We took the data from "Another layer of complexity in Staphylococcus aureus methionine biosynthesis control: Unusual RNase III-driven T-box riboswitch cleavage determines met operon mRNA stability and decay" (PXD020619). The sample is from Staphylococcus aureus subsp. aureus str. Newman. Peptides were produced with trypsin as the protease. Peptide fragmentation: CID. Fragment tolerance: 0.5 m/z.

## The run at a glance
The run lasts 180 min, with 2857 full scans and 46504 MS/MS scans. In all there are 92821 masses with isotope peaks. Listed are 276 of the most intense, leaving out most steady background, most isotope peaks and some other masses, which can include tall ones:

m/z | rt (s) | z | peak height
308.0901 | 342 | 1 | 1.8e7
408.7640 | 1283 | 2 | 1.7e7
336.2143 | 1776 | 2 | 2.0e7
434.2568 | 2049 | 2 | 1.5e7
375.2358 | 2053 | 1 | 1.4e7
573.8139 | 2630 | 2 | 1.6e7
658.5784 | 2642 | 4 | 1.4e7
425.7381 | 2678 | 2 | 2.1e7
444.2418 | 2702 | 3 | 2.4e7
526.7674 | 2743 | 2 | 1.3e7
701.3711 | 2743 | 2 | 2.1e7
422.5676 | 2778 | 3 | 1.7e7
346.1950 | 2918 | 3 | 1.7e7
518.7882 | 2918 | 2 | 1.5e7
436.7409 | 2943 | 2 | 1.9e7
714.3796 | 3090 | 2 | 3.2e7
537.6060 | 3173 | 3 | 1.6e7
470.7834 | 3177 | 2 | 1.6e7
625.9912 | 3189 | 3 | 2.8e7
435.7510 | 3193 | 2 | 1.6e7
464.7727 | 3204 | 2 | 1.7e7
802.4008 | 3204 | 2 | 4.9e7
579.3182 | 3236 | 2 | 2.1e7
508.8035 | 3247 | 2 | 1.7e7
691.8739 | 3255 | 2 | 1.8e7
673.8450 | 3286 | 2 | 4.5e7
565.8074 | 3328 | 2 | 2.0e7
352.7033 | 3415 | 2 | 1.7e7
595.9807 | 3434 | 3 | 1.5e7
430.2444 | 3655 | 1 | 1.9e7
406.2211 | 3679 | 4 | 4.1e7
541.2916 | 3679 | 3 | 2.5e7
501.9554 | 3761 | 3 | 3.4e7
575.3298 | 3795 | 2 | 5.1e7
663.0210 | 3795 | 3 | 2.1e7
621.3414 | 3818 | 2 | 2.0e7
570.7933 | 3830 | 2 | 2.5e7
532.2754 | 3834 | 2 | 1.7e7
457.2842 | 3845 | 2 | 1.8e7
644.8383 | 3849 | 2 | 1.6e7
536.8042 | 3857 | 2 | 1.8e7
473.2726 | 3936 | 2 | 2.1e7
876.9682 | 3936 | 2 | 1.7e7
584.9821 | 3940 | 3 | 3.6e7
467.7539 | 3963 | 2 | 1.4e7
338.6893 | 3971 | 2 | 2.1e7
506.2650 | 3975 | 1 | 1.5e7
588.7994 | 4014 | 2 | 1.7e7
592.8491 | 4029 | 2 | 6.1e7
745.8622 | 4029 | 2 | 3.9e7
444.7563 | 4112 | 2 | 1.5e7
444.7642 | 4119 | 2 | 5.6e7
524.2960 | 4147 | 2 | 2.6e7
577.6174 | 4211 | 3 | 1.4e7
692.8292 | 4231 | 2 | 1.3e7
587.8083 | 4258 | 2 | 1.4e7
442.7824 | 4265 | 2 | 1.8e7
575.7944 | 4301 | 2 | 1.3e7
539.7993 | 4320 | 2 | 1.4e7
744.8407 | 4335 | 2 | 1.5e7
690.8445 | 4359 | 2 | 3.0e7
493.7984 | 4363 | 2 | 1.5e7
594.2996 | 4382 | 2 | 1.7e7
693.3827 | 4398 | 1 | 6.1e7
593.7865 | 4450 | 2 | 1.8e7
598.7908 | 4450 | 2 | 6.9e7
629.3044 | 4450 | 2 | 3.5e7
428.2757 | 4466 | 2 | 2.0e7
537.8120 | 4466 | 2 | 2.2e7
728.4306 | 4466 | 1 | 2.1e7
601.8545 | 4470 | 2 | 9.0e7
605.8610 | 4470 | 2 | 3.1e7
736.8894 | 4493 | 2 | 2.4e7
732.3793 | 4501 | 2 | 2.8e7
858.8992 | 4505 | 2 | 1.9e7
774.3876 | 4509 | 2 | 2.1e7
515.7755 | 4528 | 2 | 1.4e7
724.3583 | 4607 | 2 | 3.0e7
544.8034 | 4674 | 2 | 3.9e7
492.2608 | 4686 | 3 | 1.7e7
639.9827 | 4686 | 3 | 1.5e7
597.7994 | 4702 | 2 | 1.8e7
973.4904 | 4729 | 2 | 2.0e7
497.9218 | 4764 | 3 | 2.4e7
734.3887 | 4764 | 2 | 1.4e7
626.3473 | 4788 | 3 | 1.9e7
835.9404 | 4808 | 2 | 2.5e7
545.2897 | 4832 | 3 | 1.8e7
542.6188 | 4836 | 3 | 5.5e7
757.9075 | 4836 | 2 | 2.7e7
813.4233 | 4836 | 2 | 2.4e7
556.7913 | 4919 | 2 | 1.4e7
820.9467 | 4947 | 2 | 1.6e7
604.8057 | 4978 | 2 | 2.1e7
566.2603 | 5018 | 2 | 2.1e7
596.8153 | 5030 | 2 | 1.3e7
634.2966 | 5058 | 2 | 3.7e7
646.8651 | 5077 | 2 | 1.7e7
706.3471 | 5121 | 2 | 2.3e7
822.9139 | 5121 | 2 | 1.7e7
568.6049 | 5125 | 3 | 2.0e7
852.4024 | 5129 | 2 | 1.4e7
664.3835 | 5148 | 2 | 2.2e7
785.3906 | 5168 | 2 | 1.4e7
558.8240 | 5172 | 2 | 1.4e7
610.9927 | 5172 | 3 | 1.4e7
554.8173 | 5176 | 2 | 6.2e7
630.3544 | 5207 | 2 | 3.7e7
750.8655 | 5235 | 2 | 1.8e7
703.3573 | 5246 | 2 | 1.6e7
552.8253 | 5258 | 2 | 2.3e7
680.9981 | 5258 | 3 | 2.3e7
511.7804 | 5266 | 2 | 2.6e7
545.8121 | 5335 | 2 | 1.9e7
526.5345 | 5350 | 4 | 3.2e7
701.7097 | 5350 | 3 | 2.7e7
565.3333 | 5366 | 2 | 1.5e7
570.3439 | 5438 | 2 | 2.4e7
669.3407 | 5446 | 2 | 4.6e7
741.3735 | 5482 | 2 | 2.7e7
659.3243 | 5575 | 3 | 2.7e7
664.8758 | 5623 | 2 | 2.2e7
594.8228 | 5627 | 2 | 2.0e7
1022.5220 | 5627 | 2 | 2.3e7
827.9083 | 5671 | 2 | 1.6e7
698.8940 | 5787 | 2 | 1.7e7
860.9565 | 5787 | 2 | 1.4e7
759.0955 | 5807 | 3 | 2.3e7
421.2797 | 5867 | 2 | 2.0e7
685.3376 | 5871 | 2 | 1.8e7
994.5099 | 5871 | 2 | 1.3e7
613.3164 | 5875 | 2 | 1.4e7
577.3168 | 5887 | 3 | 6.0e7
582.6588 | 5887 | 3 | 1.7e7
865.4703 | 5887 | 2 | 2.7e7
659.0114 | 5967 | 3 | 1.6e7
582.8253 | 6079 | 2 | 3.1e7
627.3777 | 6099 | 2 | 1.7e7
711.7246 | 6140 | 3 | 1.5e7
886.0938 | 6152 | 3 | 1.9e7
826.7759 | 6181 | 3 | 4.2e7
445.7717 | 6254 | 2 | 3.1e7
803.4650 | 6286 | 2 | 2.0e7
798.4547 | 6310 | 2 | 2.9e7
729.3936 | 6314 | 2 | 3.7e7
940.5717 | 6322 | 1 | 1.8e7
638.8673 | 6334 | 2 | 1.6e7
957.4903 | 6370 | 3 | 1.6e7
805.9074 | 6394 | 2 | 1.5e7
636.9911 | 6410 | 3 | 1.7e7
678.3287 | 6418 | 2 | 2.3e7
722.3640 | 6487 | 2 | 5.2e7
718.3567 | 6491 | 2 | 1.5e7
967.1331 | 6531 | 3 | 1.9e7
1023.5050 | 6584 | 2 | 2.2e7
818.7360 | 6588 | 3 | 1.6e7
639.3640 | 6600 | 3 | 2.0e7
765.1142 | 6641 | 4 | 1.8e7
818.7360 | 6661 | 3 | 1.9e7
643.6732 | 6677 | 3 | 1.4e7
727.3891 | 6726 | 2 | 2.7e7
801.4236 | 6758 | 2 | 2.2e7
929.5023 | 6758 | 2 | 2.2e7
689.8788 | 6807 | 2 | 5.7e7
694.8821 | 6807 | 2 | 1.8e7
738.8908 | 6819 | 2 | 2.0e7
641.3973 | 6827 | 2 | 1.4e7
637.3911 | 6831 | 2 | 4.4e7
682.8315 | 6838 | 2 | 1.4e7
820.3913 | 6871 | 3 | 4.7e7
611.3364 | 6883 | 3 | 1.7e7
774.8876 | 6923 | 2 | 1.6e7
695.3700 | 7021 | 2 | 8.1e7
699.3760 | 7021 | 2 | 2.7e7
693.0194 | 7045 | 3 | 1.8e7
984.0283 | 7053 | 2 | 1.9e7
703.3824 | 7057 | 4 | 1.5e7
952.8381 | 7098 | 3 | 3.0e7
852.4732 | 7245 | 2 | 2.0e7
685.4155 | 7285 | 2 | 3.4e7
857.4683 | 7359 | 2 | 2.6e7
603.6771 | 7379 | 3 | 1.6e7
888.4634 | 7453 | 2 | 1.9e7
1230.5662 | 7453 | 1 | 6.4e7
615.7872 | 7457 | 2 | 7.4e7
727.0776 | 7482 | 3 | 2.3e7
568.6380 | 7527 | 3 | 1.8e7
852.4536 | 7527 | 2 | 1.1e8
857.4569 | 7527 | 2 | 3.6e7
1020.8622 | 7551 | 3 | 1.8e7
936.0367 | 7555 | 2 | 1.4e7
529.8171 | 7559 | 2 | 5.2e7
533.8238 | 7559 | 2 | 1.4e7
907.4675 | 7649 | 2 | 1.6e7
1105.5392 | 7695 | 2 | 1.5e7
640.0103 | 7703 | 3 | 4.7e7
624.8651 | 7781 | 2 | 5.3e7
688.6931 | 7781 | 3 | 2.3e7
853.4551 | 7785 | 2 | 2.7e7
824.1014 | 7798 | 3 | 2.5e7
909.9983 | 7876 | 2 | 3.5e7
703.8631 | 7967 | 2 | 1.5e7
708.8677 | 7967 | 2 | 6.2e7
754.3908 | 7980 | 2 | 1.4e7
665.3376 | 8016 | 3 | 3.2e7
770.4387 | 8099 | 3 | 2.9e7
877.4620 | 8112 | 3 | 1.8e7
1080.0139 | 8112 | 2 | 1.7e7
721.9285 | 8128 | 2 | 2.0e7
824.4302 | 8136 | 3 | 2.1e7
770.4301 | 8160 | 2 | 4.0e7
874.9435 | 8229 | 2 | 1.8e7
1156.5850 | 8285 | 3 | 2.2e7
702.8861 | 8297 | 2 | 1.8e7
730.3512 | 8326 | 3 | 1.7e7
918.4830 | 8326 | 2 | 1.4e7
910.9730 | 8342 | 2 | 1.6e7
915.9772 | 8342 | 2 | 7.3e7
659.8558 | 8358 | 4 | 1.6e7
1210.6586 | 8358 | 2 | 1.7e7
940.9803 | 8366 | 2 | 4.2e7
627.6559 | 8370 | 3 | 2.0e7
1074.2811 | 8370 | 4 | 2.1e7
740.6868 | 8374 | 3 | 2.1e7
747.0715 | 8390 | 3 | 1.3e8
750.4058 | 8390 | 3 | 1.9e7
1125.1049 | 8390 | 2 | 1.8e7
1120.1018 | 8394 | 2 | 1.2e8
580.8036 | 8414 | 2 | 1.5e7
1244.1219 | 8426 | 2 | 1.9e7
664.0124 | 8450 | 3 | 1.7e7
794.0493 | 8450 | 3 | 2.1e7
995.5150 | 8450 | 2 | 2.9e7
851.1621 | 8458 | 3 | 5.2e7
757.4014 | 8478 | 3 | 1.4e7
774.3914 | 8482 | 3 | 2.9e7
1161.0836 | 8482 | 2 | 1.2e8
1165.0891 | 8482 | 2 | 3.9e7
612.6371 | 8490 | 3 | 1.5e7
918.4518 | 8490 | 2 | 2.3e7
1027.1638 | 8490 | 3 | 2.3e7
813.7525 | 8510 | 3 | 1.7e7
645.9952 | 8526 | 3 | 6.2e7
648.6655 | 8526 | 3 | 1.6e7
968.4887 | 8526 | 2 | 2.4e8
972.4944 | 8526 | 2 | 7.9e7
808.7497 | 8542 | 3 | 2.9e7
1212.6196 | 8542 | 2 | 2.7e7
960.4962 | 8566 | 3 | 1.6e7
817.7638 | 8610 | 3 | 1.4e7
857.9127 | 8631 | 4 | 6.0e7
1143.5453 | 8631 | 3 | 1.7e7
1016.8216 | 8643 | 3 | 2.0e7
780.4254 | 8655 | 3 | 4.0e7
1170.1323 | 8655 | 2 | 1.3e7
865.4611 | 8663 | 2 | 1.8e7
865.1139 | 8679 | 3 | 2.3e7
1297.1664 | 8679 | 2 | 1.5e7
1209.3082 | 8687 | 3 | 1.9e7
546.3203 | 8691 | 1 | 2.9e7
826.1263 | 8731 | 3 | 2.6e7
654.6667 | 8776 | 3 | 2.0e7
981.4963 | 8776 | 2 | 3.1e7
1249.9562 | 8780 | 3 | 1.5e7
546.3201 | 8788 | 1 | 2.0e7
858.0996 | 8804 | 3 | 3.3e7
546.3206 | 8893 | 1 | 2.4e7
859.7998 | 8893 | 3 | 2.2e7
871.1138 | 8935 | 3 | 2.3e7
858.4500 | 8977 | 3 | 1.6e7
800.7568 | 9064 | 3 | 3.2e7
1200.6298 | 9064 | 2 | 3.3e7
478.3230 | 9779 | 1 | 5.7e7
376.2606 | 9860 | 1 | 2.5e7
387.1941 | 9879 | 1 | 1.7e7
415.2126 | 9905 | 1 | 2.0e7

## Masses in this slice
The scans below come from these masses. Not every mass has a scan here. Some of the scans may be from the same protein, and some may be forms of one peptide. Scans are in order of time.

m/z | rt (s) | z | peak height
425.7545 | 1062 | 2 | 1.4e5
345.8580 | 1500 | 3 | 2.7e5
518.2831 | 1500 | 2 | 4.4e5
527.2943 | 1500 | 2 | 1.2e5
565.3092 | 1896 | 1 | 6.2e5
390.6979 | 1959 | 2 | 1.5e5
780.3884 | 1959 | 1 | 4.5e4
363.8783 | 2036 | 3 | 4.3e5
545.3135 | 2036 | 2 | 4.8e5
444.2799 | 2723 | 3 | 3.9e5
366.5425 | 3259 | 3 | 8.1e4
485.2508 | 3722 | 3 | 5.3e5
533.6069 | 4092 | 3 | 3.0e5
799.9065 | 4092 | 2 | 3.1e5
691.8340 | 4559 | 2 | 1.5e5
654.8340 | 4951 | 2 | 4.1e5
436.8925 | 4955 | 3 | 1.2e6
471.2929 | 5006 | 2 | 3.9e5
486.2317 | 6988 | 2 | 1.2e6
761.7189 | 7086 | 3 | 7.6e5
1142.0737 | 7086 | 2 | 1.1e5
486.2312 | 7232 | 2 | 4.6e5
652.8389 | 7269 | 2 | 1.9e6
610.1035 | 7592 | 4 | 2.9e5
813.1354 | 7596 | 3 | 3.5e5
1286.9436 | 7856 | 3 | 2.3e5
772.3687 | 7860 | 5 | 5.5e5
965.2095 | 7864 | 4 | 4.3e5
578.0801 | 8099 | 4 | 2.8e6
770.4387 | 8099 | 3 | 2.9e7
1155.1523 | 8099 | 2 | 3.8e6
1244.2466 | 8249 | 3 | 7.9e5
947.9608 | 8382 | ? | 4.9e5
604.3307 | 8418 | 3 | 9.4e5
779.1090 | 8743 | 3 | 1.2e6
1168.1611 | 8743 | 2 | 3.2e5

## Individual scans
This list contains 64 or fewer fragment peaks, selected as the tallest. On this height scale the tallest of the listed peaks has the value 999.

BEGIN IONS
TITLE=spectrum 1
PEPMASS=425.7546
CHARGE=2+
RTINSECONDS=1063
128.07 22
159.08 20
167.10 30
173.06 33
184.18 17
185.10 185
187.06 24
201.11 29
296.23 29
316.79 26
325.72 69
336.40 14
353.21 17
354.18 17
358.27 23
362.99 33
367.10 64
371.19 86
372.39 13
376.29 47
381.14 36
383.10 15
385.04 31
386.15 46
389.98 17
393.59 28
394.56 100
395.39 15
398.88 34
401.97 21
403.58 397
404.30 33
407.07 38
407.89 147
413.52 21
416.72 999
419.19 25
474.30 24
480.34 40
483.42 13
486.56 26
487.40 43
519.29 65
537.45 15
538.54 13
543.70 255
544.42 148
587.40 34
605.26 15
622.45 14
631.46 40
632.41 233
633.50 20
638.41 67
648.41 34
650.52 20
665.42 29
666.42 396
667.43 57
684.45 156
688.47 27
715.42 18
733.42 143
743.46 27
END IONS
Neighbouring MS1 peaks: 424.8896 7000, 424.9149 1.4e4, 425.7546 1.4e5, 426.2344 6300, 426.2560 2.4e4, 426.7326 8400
Peak assignments:
ion	m/z
y1 +R[Label:13C(6)15N(4)]	185.10
y3 +GE	371.19
b2 +VT	201.11
b4 +LR[Label:13C(6)15N(4)]	480.34
b6 +GE	666.42
y1-H2O	167.10
y5-H2O	632.41
y6-H2O	733.42
b6-H2O	648.41
a2	173.06
p-H2O++	416.72
y3 isotope	372.39
y5-H2O isotope	633.50
b6 isotope	667.43
Peptide call: VTLR[Label:13C(6)15N(4)]GER[Label:13C(6)15N(4)]
Est. probability: 0.98

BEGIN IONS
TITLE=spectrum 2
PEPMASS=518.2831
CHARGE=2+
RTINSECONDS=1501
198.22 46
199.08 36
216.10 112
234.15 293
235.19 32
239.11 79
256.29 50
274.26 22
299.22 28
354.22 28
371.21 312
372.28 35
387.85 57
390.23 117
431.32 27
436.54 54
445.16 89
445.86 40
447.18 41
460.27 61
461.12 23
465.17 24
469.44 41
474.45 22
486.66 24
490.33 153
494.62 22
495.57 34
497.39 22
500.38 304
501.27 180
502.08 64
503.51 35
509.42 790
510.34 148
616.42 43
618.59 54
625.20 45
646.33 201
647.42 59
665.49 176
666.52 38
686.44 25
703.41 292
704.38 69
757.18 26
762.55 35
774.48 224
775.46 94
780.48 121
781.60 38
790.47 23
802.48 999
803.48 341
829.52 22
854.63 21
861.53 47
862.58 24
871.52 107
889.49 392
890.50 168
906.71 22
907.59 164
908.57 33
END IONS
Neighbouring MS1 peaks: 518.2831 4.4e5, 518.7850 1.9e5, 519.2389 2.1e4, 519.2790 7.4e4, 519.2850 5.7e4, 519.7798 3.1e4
Peak assignments:
ion	m/z
y2 +SK	234.15
y4 +GV	390.23
y6 +FQ	665.49
y7 +D	780.48
b2 +VR	256.29
b3 +D	371.21
b5 +FQ	646.33
b6 +G	703.41
b7 +V	802.48
b8 +S	889.49
y2-H2O	216.10
b2-NH3	239.11
b3-NH3	354.22
b4-H2O	500.38
b6-NH3	686.44
b8-H2O	871.52
a4	490.33
a7	774.48
a8	861.53
p-H2O++	509.42
y6 isotope	666.52
b6 isotope	704.38
y7 isotope	781.60
b7 isotope	803.48
b8 isotope	890.50
Peptide call: VRDFQGVSK
Est. probability: 0.99

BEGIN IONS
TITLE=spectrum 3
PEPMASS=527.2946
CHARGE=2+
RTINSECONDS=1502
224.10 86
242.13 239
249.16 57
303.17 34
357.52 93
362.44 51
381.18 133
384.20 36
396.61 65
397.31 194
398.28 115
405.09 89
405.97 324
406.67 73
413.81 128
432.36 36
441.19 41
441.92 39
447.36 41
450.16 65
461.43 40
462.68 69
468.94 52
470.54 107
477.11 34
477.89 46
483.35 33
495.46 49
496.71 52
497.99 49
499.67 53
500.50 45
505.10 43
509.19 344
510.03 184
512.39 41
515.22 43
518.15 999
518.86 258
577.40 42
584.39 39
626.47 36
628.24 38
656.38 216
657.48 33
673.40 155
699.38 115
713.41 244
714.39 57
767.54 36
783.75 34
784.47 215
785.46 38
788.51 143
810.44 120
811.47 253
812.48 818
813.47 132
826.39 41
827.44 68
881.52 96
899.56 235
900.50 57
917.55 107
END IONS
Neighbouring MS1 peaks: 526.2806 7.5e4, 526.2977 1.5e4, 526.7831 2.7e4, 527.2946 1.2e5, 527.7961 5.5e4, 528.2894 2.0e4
Peak assignments:
ion	m/z
y2 +SK[Label:13C(6)15N(2)]	242.13
y4 +GV	398.28
y6 +FQ	673.40
y7 +D	788.51
y8++ +R[Label:13C(6)15N(4)]	477.89
b3 +VR[Label:13C(6)15N(4)]D	381.18
b5 +FQ	656.38
b6 +G	713.41
b7 +V	812.48
b8 +S	899.56
y2-H2O	224.10
b2-NH3	249.16
b8-H2O	881.52
a7	784.47
p-H2O++	518.15
b5 isotope	657.48
b6 isotope	714.39
b7 isotope	813.47
b8 isotope	900.50
Peptide call: VR[Label:13C(6)15N(4)]DFQGVSK[Label:13C(6)15N(2)]
Est. probability: 0.99

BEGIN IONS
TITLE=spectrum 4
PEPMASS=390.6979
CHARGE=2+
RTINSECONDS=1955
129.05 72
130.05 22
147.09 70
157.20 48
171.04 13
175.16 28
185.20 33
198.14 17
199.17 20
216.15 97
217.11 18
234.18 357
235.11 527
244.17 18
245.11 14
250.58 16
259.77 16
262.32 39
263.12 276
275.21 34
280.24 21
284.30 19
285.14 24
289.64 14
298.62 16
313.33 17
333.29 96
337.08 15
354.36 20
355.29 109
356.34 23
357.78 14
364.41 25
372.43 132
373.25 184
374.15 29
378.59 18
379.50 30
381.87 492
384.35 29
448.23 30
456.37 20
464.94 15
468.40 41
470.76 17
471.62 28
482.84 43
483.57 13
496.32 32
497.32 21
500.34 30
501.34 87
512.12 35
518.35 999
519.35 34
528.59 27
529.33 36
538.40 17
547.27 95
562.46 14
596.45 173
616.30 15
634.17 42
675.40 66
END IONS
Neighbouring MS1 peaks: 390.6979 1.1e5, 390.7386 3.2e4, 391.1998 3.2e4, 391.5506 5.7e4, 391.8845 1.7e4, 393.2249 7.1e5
Compared with scan 2, this peptide measures about 255.17 Da lighter. The peaks in common include scan 2's y2. Moved by the same mass: scan 2's b6 to 448.23 (b4 here), b7 to 547.27 (b5 here).
Peak assignments:
ion	m/z
y1 +K	147.09
y2 +S	234.18
y3 +V	333.29
y5 +QG	518.35
b2 +DF	263.12
b4 +QG	448.23
b5 +V	547.27
y2-H2O	216.15
y5-H2O	500.34
y5-NH3	501.34
b5-H2O	529.33
a2	235.11
b3-H2O or y4-NH3	373.25
p-H2O++	381.87
Peptide call: DFQGVSK
Est. probability: 0.95

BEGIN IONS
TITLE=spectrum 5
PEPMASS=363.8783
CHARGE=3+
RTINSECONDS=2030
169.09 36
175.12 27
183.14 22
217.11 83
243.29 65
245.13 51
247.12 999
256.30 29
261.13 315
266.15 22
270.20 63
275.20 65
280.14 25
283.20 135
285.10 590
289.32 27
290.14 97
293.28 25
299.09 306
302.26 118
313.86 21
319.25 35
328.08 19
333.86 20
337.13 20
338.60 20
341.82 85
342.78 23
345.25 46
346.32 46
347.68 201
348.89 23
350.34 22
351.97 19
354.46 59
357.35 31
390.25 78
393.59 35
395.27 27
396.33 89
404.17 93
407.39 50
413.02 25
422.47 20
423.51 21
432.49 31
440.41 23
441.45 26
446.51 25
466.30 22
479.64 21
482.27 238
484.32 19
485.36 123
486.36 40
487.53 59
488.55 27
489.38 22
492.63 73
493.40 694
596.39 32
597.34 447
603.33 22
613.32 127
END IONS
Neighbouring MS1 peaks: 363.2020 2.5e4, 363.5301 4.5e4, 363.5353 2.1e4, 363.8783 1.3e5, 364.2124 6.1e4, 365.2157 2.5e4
Peak assignments:
ion	m/z
y3 +GAK[Label:13C(6)15N(2)]	283.20
y4 +I	396.33
y5 +P	493.40
y5++	247.12
b4	466.30
b5 +M	597.34
b5++	299.09
b6++ +P	347.68
b7++ +I	404.17
b5-H2O++	290.14
Peptide call: LR[Label:13C(6)15N(4)]EGMPIGAK[Label:13C(6)15N(2)]
Est. probability: 0.99

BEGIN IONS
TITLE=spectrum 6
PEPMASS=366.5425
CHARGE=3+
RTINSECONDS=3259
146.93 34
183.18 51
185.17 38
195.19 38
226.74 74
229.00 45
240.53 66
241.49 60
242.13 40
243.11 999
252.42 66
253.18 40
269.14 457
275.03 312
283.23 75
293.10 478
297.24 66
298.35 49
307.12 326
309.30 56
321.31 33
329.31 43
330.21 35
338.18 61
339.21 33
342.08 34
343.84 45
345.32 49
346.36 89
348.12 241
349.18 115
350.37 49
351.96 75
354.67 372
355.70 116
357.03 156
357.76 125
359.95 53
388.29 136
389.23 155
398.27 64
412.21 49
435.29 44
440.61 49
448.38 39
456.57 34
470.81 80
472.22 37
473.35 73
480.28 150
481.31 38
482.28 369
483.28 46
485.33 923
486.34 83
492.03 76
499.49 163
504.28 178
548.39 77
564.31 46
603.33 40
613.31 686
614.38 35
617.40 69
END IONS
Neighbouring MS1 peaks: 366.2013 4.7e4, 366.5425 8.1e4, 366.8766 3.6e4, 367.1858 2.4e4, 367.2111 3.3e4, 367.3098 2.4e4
Peak assignments: -
Peptide call: unknown

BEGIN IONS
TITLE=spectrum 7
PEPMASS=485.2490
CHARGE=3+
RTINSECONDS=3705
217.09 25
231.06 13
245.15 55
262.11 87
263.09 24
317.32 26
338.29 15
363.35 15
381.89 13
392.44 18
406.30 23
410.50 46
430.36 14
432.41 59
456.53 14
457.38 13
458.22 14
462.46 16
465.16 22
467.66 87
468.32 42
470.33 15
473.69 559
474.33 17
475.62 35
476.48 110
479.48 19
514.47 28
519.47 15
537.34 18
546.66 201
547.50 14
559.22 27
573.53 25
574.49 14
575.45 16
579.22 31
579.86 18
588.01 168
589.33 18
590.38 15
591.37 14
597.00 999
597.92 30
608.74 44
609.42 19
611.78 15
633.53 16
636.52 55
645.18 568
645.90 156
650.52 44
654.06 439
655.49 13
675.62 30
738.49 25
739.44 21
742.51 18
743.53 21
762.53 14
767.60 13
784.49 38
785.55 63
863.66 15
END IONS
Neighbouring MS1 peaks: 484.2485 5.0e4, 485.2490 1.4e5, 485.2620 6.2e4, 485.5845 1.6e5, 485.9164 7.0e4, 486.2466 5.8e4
Peak assignments:
ion	m/z
y3 +MKK	406.30
y5++ +NL	317.32
y7++ +TE	432.41
y9++ +EV	546.66
y10++ +T	597.00
y11++ +N	654.06
b2 +FN	262.11
b8++	468.32
y10-H2O++	588.01
b2-NH3	245.15
Peptide call: FNTEVTENLMKK
Est. probability: 0.99

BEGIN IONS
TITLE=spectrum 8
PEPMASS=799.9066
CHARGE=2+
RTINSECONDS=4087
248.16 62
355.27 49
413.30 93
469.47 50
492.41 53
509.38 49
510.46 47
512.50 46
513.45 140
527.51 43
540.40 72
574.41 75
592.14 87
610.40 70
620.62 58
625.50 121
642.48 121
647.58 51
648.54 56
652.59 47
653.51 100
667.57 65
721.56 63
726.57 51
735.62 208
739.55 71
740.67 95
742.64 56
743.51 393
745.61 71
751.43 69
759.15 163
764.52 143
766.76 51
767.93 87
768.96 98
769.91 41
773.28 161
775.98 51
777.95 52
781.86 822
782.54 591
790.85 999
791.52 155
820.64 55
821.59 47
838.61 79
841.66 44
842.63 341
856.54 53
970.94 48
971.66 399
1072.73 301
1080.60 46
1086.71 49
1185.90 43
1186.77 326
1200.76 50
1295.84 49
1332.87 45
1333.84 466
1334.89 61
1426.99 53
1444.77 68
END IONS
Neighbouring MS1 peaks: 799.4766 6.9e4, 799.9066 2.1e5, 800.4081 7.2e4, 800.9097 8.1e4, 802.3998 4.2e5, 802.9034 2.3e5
Peak assignments:
ion	m/z
y4	513.45
y5 +E	642.48
y6 +T	743.51
y7 +V	842.63
y8 +E	971.66
y9 +T	1072.73
y10 +N	1186.77
y11 +F	1333.84
y11++	667.57
y12++ +K[Label:13C(6)15N(2)]	735.62
b3 +EK[Label:13C(6)15N(2)]F	413.30
b4 +N	527.51
b7 +TEV	856.54
b9 +TE	1086.71
b10 +N	1200.76
b12 +LM	1444.77
y5-NH3	625.50
b4-H2O	509.38
b5-H2O	610.40
b6-H2O	739.55
b7-H2O	838.61
b10-H2O++	592.14
b11-H2O	1295.84
p-H2O++	790.85
y11 isotope	1334.89
Peptide call: EK[Label:13C(6)15N(2)]FNTEVTENLMK[Label:13C(6)15N(2)]
Est. probability: 0.99

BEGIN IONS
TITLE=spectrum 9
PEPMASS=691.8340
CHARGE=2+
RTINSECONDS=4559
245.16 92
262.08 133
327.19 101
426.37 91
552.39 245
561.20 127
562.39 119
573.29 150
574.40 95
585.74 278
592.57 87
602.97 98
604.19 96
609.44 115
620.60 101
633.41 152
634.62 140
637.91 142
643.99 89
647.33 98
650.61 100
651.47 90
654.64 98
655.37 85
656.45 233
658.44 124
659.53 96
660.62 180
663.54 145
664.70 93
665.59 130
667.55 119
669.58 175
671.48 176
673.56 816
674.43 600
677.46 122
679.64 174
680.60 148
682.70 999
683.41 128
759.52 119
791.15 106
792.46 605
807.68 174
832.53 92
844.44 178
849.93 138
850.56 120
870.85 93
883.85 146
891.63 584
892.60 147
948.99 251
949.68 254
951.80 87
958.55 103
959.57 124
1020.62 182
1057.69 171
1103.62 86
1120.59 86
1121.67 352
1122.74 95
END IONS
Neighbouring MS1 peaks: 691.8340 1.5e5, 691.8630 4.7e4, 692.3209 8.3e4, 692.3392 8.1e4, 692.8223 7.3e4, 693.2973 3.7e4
Peak assignments:
ion	m/z
y6	792.46
y7 +V	891.63
y8 +E	1020.62
y9 +T	1121.67
b2 +FN	262.08
y9-H2O	1103.62
b2-NH3	245.16
b5-H2O	573.29
p-H2O++	682.70
y7 isotope	892.60
y9 isotope	1122.74
Peptide call: FNTEVTENLM[Carbamidomethyl]K
Est. probability: 0.65
Also possible: FNTEVTENLMK[Carbamidomethyl], 0.05
Too few site-determining ions to place the modification firmly.

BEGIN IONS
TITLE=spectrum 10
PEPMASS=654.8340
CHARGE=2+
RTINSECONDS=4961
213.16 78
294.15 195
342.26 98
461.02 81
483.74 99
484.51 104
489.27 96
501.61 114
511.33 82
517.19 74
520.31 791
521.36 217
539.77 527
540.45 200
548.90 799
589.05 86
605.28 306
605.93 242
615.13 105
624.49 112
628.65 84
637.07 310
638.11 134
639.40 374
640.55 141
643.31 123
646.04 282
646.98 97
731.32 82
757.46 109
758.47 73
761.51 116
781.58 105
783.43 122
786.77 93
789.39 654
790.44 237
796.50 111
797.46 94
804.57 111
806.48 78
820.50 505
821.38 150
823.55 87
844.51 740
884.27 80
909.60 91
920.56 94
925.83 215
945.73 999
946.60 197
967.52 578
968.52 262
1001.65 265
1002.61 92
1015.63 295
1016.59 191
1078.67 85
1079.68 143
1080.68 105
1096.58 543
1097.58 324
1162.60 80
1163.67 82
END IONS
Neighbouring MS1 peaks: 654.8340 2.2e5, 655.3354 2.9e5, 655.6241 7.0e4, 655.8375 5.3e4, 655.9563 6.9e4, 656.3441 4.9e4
Peak assignments:
ion	m/z
y2 +FK	294.15
y4 +PE	520.31
y6 +YH	820.50
y7 +F	967.52
y7++	484.51
y8 +E	1096.58
y8++	548.90
y9++ +L	605.28
b2 +VL	213.16
b3 +E	342.26
b4 +F	489.27
b6 +YH	789.39
b8 +PE	1015.63
b9 +F	1162.60
p-H2O++	646.04
y4 isotope	521.36
b6 isotope	790.44
y6 isotope	821.38
y7 isotope	968.52
b8 isotope	1016.59
y8 isotope	1097.58
Peptide call: VLEFYHPEFK
Est. probability: 0.99

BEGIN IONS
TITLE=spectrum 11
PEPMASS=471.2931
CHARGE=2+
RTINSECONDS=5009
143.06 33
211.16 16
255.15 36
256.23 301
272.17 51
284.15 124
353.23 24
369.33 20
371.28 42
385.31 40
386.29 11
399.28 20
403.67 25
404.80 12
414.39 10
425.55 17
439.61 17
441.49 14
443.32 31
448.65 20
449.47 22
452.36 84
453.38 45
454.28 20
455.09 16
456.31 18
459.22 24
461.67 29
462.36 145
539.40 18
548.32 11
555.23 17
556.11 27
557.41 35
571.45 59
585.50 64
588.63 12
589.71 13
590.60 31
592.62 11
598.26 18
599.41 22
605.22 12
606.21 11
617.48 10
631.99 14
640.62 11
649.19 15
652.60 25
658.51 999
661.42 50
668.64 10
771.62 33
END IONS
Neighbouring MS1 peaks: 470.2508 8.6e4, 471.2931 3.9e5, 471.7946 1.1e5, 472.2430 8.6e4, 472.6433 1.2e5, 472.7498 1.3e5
Peak assignments:
ion	m/z
y2 +PR	272.17
y3 +L	385.31
y5 +VS	571.45
y6 +S	658.51
y7 +I	771.62
b2 +[Carbamidomethyl]-LI	284.15
b3 +S	371.28
b5 +VS	557.41
y2-NH3	255.15
b3-H2O	353.23
b4-H2O	452.36
b6-H2O	652.60
a2	256.23
p-H2O++	462.36
y3 isotope	386.29
Peptide call: [Carbamidomethyl]-LISVSLPR
Est. probability: 0.70

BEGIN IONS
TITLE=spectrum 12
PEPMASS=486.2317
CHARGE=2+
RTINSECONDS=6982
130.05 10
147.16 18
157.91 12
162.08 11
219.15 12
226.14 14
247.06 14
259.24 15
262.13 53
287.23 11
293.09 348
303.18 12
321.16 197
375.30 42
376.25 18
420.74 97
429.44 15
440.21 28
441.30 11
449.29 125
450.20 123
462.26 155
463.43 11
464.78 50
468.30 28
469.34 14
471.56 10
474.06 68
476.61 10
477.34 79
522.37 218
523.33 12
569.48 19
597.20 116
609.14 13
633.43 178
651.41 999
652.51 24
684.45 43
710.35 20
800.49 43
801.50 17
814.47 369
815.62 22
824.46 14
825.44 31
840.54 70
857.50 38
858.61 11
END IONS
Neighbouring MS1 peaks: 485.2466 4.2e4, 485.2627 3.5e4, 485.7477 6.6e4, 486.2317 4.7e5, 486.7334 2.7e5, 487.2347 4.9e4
Peak assignments:
ion	m/z
y2 +DK	262.13
y3 +L	375.30
y4 +F	522.37
y5 +E	651.41
y6 +Y	814.47
b2 +[Delta:H(2)C(2)]-MY	321.16
b3 +E	450.20
b4 +F	597.20
b6 +LD	825.44
y5-H2O	633.43
a2	293.09
p-H2O++	477.34
y4 isotope	523.33
y5 isotope	652.51
y6 isotope	815.62
Peptide call: [Delta:H(2)C(2)]-MYEFLDK
Est. probability: 0.80

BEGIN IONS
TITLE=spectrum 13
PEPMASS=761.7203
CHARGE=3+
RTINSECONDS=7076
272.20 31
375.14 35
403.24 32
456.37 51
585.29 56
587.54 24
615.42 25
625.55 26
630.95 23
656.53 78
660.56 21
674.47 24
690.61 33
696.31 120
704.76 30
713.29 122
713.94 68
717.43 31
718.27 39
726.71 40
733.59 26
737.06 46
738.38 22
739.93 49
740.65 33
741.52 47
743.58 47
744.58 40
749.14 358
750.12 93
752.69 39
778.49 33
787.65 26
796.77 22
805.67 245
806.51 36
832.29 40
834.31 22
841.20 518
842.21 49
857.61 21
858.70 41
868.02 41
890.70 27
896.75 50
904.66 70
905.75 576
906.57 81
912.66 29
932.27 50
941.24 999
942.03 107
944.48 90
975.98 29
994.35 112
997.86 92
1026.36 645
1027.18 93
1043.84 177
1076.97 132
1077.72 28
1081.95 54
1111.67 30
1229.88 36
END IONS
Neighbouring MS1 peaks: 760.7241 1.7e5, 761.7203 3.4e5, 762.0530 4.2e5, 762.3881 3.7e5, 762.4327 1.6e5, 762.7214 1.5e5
Peak assignments:
ion	m/z
y10	1111.67
y12++ +TV	656.53
y14++ +AN	749.14
y15++ +I	805.67
y17++ +EA	905.75
y18++ +A	941.24
y19++ +L	997.86
y20++ +G	1026.36
y21++ +T	1076.97
b4	403.24
b7 +AEA	674.47
b19++	975.98
y6-NH3	696.31
a10	944.48
y6 or y13++	713.29
y7 or y16++	841.20
Peptide call: MTGLAEAIANTVQAAQQHDSVK
Est. probability: 0.99

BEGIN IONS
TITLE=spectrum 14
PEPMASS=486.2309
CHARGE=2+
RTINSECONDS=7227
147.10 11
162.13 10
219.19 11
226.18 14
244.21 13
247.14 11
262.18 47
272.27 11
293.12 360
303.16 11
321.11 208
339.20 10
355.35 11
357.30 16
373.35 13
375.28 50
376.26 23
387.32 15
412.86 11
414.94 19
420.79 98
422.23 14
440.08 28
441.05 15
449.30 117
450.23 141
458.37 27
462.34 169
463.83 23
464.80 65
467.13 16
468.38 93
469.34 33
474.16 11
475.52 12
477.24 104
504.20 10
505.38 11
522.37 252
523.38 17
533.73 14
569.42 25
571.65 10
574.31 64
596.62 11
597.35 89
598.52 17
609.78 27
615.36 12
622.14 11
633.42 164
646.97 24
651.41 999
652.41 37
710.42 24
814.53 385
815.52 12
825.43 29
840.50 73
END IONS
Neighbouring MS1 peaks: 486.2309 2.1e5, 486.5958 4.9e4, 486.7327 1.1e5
Peak assignments:
ion	m/z
y2 +DK	262.18
y3 +L	375.28
y4 +F	522.37
y5 +E	651.41
y6 +Y	814.53
b2 +[Delta:H(2)C(2)]-MY	321.11
b3 +E	450.23
b4 +F	597.35
b5 +L	710.42
b6 +D	825.43
y5-H2O	633.42
a2	293.12
p-H2O++	477.24
y4 isotope	523.38
b4 isotope	598.52
y5 isotope	652.41
y6 isotope	815.52
Peptide call: [Delta:H(2)C(2)]-MYEFLDK
Est. probability: 0.75

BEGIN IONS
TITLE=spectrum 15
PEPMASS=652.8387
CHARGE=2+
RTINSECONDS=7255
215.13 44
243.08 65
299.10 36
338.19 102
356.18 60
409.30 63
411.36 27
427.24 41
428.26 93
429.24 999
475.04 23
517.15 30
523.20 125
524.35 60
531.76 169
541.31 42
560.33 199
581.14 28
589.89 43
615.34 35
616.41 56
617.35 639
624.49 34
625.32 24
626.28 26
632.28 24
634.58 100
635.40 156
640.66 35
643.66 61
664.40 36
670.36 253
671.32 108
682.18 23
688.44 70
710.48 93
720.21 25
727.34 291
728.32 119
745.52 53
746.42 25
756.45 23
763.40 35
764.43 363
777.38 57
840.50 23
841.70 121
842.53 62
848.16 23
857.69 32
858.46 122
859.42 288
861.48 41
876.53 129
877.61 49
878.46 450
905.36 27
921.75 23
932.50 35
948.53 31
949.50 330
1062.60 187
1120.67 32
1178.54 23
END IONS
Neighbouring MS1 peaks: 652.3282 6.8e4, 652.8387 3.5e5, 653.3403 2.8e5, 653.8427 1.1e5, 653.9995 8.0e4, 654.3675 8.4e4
Peak assignments:
ion	m/z
y3 +PFR[Label:13C(6)15N(4)]	429.24
y4 +M	560.33
y5 +G	617.35
y6 +F	764.43
y7 +N	878.46
y8 +A	949.50
y9 +L	1062.60
y9++	531.76
b2 +EL	243.08
b3 +L	356.18
b4 +A	427.24
b5 +N	541.31
b6 +F	688.44
b7 +G	745.52
b8 +M	876.53
b10 +PF	1120.67
y3-H2O	411.36
y7-NH3	861.48
y8-NH3	932.50
b3-H2O	338.19
b4-H2O	409.30
b6-H2O	670.36
b7-H2O	727.34
b8-H2O	858.46
b8-NH3	859.42
a2	215.13
b6-H2O isotope	671.32
b7-H2O isotope	728.32
b8 isotope	877.61
Peptide call: ELLANFGMPFR[Label:13C(6)15N(4)]
Est. probability: 0.99

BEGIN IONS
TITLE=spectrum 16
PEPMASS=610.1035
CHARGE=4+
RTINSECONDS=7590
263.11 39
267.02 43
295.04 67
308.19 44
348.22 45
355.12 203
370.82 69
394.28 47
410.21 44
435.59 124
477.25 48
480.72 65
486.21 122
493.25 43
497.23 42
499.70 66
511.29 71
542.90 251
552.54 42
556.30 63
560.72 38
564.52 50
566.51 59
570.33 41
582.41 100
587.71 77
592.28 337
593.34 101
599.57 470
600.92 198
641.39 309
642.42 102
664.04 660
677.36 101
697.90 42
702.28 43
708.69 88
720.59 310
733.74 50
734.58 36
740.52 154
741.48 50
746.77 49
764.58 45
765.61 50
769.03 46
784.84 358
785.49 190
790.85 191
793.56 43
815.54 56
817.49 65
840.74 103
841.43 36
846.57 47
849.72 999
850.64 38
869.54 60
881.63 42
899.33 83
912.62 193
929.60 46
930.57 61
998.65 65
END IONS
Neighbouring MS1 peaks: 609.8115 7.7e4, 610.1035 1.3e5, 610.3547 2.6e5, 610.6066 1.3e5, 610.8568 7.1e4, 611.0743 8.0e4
Peak assignments:
ion	m/z
y9++	486.21
y10++ +I	542.90
y11++ +L	599.57
y12++ +E	664.04
y13++ +L	720.59
y15++ +EE	849.72
y16++ +V	899.33
b5	570.33
b6 +A	641.39
b7 +V	740.52
b8 +E	869.54
b9 +E	998.65
b12++ +LEL	677.36
y15-H2O++	840.74
b8++ or y8++	435.59
y14++ or b14++	784.84
b6 isotope	642.42
b7 isotope	741.48
Peptide call: KVLDNAVEELELITGQKPLVTK
Est. probability: 0.99

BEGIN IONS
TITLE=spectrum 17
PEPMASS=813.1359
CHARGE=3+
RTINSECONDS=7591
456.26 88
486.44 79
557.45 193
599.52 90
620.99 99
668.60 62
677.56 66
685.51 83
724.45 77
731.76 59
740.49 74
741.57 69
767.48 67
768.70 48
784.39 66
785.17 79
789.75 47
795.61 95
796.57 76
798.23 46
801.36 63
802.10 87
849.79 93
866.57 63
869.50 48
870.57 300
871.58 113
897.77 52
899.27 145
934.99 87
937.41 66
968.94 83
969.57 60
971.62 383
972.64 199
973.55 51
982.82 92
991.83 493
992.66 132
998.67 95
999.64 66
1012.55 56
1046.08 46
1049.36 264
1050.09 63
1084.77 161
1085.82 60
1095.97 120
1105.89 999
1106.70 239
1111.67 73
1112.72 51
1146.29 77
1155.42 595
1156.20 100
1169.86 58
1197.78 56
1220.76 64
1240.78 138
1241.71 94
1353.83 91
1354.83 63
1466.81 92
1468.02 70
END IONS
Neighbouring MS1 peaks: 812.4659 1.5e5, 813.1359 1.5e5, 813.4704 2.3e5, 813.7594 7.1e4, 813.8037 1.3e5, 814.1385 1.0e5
The same neutral mass as scan 16, in a different charge state and at about the same time. The peaks in common include scan 16's b7, b8, b9, b12++, y9++, y11++, y15++ and y16++.
Peak assignments:
ion	m/z
y5	557.45
y6 +K	685.51
y8 +GQ	870.57
y9 +T	971.62
y9++	486.44
y10 +I	1084.77
y11 +L	1197.78
y11++	599.52
y14++ +ELE	785.17
y15++ +E	849.79
y16++ +V	899.27
y17++ +A	934.99
y18++ +N	991.83
y19++ +D	1049.36
y20++ +L	1105.89
y21++ +V	1155.42
b4	456.26
b7 +NAV	740.49
b8 +E	869.50
b9 +E	998.67
b10 +L	1111.67
b11 +E	1240.78
b11++	620.99
b12 +L	1353.83
b12++	677.56
b13 +I	1466.81
b19++	1046.08
b20++ +V	1095.97
y7-H2O	795.61
y18-H2O++	982.82
y8 isotope	871.58
y9 isotope	972.64
b9 isotope	999.64
y10 isotope	1085.82
b10 isotope	1112.72
b11 isotope	1241.71
b12 isotope	1354.83
Peptide call: KVLDNAVEELELITGQKPLVTK
Est. probability: 0.99

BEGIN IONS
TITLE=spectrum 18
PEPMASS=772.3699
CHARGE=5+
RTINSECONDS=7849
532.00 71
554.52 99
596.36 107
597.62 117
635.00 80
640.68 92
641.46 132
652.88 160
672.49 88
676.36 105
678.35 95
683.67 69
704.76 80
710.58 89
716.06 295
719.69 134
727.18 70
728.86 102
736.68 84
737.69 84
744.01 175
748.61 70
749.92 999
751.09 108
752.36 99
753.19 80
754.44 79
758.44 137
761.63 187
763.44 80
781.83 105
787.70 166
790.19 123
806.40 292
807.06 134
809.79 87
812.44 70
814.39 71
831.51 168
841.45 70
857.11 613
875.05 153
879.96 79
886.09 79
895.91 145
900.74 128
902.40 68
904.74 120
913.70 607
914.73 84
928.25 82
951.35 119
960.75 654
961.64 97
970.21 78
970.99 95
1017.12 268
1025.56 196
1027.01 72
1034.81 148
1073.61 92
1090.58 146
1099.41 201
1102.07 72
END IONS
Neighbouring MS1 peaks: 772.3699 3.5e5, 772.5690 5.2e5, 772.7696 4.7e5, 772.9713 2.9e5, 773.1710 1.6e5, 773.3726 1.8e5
Peak assignments:
ion	m/z
y5	678.35
y14++	857.11
y15++ +L	913.70
y16++ +L	970.21
y17++ +E	1034.81
b9++	532.00
b10++ +E	596.36
b11++ +I	652.88
b14++ +NNE	831.51
b15++ +E	895.91
b16++ +E	960.75
b17++ +L	1017.12
b18++ +L	1073.61
b19+++ or y12++	749.92
Peptide call: TEHNHDSQLEINNEEELLTLFDEEGNEVLYRK
Est. probability: 0.99

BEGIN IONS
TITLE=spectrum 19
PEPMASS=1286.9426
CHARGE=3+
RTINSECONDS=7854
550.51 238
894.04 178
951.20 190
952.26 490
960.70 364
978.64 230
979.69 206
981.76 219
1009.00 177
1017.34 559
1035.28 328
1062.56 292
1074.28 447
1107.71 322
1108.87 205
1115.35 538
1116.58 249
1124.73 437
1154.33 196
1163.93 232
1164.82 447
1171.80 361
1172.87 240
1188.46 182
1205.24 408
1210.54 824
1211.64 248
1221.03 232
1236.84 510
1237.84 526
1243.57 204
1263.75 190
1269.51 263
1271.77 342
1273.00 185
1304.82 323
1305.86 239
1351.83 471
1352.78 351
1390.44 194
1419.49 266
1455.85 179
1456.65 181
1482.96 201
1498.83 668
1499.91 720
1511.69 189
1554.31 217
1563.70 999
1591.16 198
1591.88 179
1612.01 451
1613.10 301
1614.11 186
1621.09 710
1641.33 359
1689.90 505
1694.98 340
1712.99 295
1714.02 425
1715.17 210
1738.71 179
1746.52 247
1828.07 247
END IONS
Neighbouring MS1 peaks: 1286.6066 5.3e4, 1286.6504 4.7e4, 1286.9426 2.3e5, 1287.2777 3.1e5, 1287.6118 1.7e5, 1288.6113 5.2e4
Peak assignments:
ion	m/z
y8	978.64
y9 +E	1107.71
y10 +E	1236.84
y11 +D	1351.83
y12 +F	1498.83
y13 +L	1612.01
y14 +T	1712.99
y19++	1163.93
y24++	1455.85
y26++ +SQ	1563.70
y27++ +D	1621.09
y29++ +NH	1746.52
y29+++	1164.82
y30+++ +H	1210.54
b9	1062.56
b11 +EI	1304.82
b18++	1074.28
b19++ +T	1124.73
b27++	1591.16
y21-H2O++	1269.51
y23-H2O++	1390.44
b16-H2O++	952.26
y9 isotope	1108.87
b11 isotope	1305.86
y11 isotope	1352.78
y12 isotope	1499.91
y13 isotope	1613.10
Peptide call: TEHNHDSQLEINN[Deamidated]EEELLTLFDEEGNEVLYRK
Est. probability: 0.50
Also possible: TEHNHDSQLEIN[Deamidated]NEEELLTLFDEEGNEVLYRK, 0.30
Too few site-determining ions to place the modification firmly.

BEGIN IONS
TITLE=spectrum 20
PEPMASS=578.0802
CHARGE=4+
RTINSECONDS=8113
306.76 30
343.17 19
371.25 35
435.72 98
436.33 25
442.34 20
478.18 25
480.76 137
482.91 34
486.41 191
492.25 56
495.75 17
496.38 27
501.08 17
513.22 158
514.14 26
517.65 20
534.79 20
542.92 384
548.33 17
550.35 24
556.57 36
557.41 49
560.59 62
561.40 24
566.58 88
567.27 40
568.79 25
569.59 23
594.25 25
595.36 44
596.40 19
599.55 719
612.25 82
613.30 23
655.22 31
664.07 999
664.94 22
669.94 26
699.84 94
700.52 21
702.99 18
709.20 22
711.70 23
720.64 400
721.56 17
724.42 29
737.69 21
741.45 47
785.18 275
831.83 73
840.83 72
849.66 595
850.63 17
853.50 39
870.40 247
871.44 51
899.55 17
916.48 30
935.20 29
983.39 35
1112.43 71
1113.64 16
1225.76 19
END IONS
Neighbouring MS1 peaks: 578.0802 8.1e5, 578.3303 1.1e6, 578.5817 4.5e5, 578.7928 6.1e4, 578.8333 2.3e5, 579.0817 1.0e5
Against scan 16, this peptide measures about 128.09 Da lighter. Recurring here: that scan's y9++, y10++, y11++, y12++ and y15++. Moved by the same mass: that scan's b6 to 513.22 (b5 here), b7 to 612.25 (b6 here), b8 to 741.45 (b7 here).
Peak assignments:
ion	m/z
y5	557.41
y9++	486.41
y10++ +I	542.92
y11++ +L	599.55
y12++ +E	664.07
y13+++ +L	480.76
y14++ +E	785.18
y15++ +E	849.66
y15+++	566.58
y19+++	699.84
b5	513.22
b6 +V	612.25
b7 +E	741.45
b9 +EL	983.39
b10 +E	1112.43
b12++ +LI	669.94
b6-NH3	595.36
y8++ or b8++	435.72
y13++ or b13++	720.64
y8 or b8	870.40
b5 isotope	514.14
b6-NH3 isotope	596.40
Peptide call: VLDNAVEELELITGQKPLVTK
Est. probability: 0.99

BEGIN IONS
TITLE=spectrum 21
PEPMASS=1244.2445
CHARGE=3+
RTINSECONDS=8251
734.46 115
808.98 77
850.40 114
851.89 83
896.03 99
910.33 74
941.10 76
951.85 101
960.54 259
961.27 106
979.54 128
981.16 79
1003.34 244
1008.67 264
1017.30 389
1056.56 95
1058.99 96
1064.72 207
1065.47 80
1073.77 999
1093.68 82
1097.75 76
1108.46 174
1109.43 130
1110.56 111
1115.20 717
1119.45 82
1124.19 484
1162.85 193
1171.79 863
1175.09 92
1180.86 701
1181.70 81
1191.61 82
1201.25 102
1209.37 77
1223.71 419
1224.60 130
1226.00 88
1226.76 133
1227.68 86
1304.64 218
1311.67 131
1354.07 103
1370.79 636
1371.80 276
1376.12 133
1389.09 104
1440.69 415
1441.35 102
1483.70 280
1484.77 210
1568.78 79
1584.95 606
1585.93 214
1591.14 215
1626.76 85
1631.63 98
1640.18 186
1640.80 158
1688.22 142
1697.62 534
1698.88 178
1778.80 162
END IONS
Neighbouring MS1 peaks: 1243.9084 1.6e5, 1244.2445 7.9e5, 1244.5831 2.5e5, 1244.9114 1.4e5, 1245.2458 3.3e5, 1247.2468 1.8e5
Peak assignments:
ion	m/z
y7	850.40
y8 +E	979.54
y9 +E	1108.46
y10 +D	1223.71
y11 +F	1370.79
y12 +L	1483.70
y13 +T	1584.95
y14 +L	1697.62
b6	734.46
b10	1191.61
b11 +I	1304.64
b15++	896.03
b16++ +E	960.54
b17++ +L	1017.30
b18++ +L	1073.77
b19++ +T	1124.19
b20++ +L	1180.86
b22++ +FD	1311.67
b23++ +E	1376.12
b24++ +E	1440.69
b27++ +GNE	1591.14
b28++ +V	1640.18
b30++ +LY	1778.80
b18-H2O++	1064.72
b19-H2O++	1115.20
b20-H2O++	1171.79
y9 isotope	1109.43
y10 isotope	1224.60
y11 isotope	1371.80
y12 isotope	1484.77
y13 isotope	1585.93
Peptide call: TEHNHDSQLEINNEEELLTLFDEEGNEVLYR selected as M+1
Est. probability: 0.90

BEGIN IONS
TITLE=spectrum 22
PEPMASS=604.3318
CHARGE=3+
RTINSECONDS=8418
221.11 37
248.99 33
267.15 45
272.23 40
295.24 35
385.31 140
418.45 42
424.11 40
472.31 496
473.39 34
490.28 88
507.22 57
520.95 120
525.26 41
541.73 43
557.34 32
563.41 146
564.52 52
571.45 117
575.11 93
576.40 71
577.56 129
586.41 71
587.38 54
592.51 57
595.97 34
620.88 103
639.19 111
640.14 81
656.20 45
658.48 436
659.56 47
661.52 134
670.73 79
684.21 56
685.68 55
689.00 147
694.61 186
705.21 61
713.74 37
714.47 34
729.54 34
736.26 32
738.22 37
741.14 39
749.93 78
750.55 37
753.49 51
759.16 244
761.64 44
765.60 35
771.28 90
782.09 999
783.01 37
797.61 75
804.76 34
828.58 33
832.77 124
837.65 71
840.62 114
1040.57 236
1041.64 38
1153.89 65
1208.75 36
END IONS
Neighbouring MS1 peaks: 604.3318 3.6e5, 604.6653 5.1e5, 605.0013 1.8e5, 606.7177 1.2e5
Peak assignments:
ion	m/z
y2 +PR	272.23
y3 +L	385.31
y4 +S	472.31
y5 +V	571.45
y6 +S	658.48
y12++	694.61
y13++ +E	759.16
y14++ +Y	840.62
b2 +MY	295.24
b3 +E	424.11
b8	1040.57
b8++	520.95
b9++ +I	577.56
y7-H2O	753.49
b11-H2O++	661.52
a2	267.15
b10++ or y11++	620.88
y4 isotope	473.39
y6 isotope	659.56
b8 isotope	1041.64
Peptide call: MYEFLDKLISVSLPR
Est. probability: 0.99

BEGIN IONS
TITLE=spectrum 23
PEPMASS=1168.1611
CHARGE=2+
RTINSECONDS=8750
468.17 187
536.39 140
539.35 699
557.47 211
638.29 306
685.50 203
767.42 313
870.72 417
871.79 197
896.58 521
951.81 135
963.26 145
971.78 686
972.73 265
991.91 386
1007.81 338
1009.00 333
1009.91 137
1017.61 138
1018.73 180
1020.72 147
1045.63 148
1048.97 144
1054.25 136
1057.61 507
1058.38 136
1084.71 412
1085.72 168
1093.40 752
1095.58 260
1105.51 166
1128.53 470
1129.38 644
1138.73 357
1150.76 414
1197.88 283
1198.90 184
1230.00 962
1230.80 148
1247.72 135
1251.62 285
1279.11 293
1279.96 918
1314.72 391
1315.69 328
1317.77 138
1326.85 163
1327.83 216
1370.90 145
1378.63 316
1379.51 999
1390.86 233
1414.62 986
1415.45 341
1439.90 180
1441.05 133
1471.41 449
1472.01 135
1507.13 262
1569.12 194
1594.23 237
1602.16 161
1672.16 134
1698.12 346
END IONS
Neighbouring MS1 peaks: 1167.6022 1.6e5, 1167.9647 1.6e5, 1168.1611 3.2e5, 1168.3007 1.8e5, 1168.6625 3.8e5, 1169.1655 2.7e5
Relative to scan 20, this peptide measures about 26.02 Da heavier. Recurring here: that scan's y5. Shifted by that mass: scan 20's b5 to 539.35, b6 to 638.29, b7 to 767.42, b10 to 1138.73.
Peak assignments:
ion	m/z
y5	557.47
y6 +K	685.50
y8 +GQ	870.72
y9 +T	971.78
y10 +I	1084.71
y11 +L	1197.88
y12 +E	1326.85
y13 +L	1439.90
y14 +E	1569.12
y15 +E	1698.12
y18++ +NAV	991.91
b4	468.17
b5 +A	539.35
b6 +V	638.29
b7 +E	767.42
b8 +E	896.58
b10 +LE	1138.73
b11 +L	1251.62
y8 isotope	871.79
y9 isotope	972.73
y10 isotope	1085.72
y11 isotope	1198.90
y13 isotope	1441.05
Peptide call: [Delta:H(2)C(2)]-VLDNAVEELELITGQKPLVTK
Est. probability: 0.90

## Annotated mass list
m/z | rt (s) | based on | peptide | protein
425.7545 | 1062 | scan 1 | VTLR[Label:13C(6)15N(4)]GER[Label:13C(6)15N(4)] | rplE
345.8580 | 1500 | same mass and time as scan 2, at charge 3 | VRDFQGVSK | rplE
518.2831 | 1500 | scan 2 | VRDFQGVSK | rplE
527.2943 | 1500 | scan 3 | VR[Label:13C(6)15N(4)]DFQGVSK[Label:13C(6)15N(2)] | rplE
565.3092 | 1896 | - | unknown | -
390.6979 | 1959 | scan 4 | DFQGVSK | rplE
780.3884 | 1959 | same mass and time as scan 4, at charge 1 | DFQGVSK | rplE
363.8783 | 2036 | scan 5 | LR[Label:13C(6)15N(4)]EGMPIGAK[Label:13C(6)15N(2)] | rplE
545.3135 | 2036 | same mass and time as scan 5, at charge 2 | LR[Label:13C(6)15N(4)]EGMPIGAK[Label:13C(6)15N(2)] | rplE
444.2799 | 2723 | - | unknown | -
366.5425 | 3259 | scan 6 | unknown | -
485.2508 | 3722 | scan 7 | FNTEVTENLMKK | rplE
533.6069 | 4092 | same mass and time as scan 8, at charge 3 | EK[Label:13C(6)15N(2)]FNTEVTENLMK[Label:13C(6)15N(2)] | rplE
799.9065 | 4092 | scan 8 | EK[Label:13C(6)15N(2)]FNTEVTENLMK[Label:13C(6)15N(2)] | rplE
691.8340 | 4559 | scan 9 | FNTEVTENLM[Carbamidomethyl]K (uncertain) | rplE, if the peptide is right
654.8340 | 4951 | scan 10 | VLEFYHPEFK | NWMN_1516
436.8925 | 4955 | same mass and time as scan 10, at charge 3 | VLEFYHPEFK | NWMN_1516
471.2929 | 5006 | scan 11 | [Carbamidomethyl]-LISVSLPR (uncertain) | rplE, if the peptide is right
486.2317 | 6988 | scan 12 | [Delta:H(2)C(2)]-MYEFLDK (uncertain) | rplE, if the peptide is right
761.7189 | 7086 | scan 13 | MTGLAEAIANTVQAAQQHDSVK | Phenol-soluble modulin beta 2 (A0A0H3KSC6)
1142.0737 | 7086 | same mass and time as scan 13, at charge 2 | MTGLAEAIANTVQAAQQHDSVK | Phenol-soluble modulin beta 2 (A0A0H3KSC6)
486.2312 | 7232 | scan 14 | [Delta:H(2)C(2)]-MYEFLDK (uncertain) | rplE, if the peptide is right
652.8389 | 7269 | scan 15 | ELLANFGMPFR[Label:13C(6)15N(4)] | rplE
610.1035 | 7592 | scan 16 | KVLDNAVEELELITGQKPLVTK | rplE
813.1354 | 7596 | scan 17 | KVLDNAVEELELITGQKPLVTK | rplE
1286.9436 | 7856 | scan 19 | TEHNHDSQLEINN[Deamidated]EEELLTLFDEEGNEVLYRK (only a guess) | NWMN_1516, if the peptide is right
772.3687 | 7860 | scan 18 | TEHNHDSQLEINNEEELLTLFDEEGNEVLYRK | NWMN_1516
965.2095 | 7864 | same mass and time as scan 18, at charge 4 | TEHNHDSQLEINNEEELLTLFDEEGNEVLYRK | NWMN_1516
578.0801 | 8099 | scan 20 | VLDNAVEELELITGQKPLVTK | rplE
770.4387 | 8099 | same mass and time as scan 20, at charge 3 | VLDNAVEELELITGQKPLVTK | rplE
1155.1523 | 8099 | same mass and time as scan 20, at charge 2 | VLDNAVEELELITGQKPLVTK | rplE
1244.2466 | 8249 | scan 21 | TEHNHDSQLEINNEEELLTLFDEEGNEVLYR selected as M+1 | NWMN_1516
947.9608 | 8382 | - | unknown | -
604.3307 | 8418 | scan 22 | MYEFLDKLISVSLPR | rplE
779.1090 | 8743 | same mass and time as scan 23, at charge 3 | [Delta:H(2)C(2)]-VLDNAVEELELITGQKPLVTK | rplE
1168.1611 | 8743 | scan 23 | [Delta:H(2)C(2)]-VLDNAVEELELITGQKPLVTK | rplE

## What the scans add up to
- Scans 1, 2, 3, 4, 5, 7, 8, 15, 16, 17, 20, 22 and 23: 10 peptides of Large ribosomal subunit protein uL5 (rplE, A6QJ80). These scans cover residues 6-19, 48-69, 79-119 and 168-178 of its 179 residues. Scans 9, 11, 12 and 14 may belong here too.
- Scans 10, 18 and 21: 3 peptides of UPF0473 protein NWMN_1516 (NWMN_1516, A6QHF6). These scans cover residues 2-43 of its 102 residues. Scan 19 may belong here too.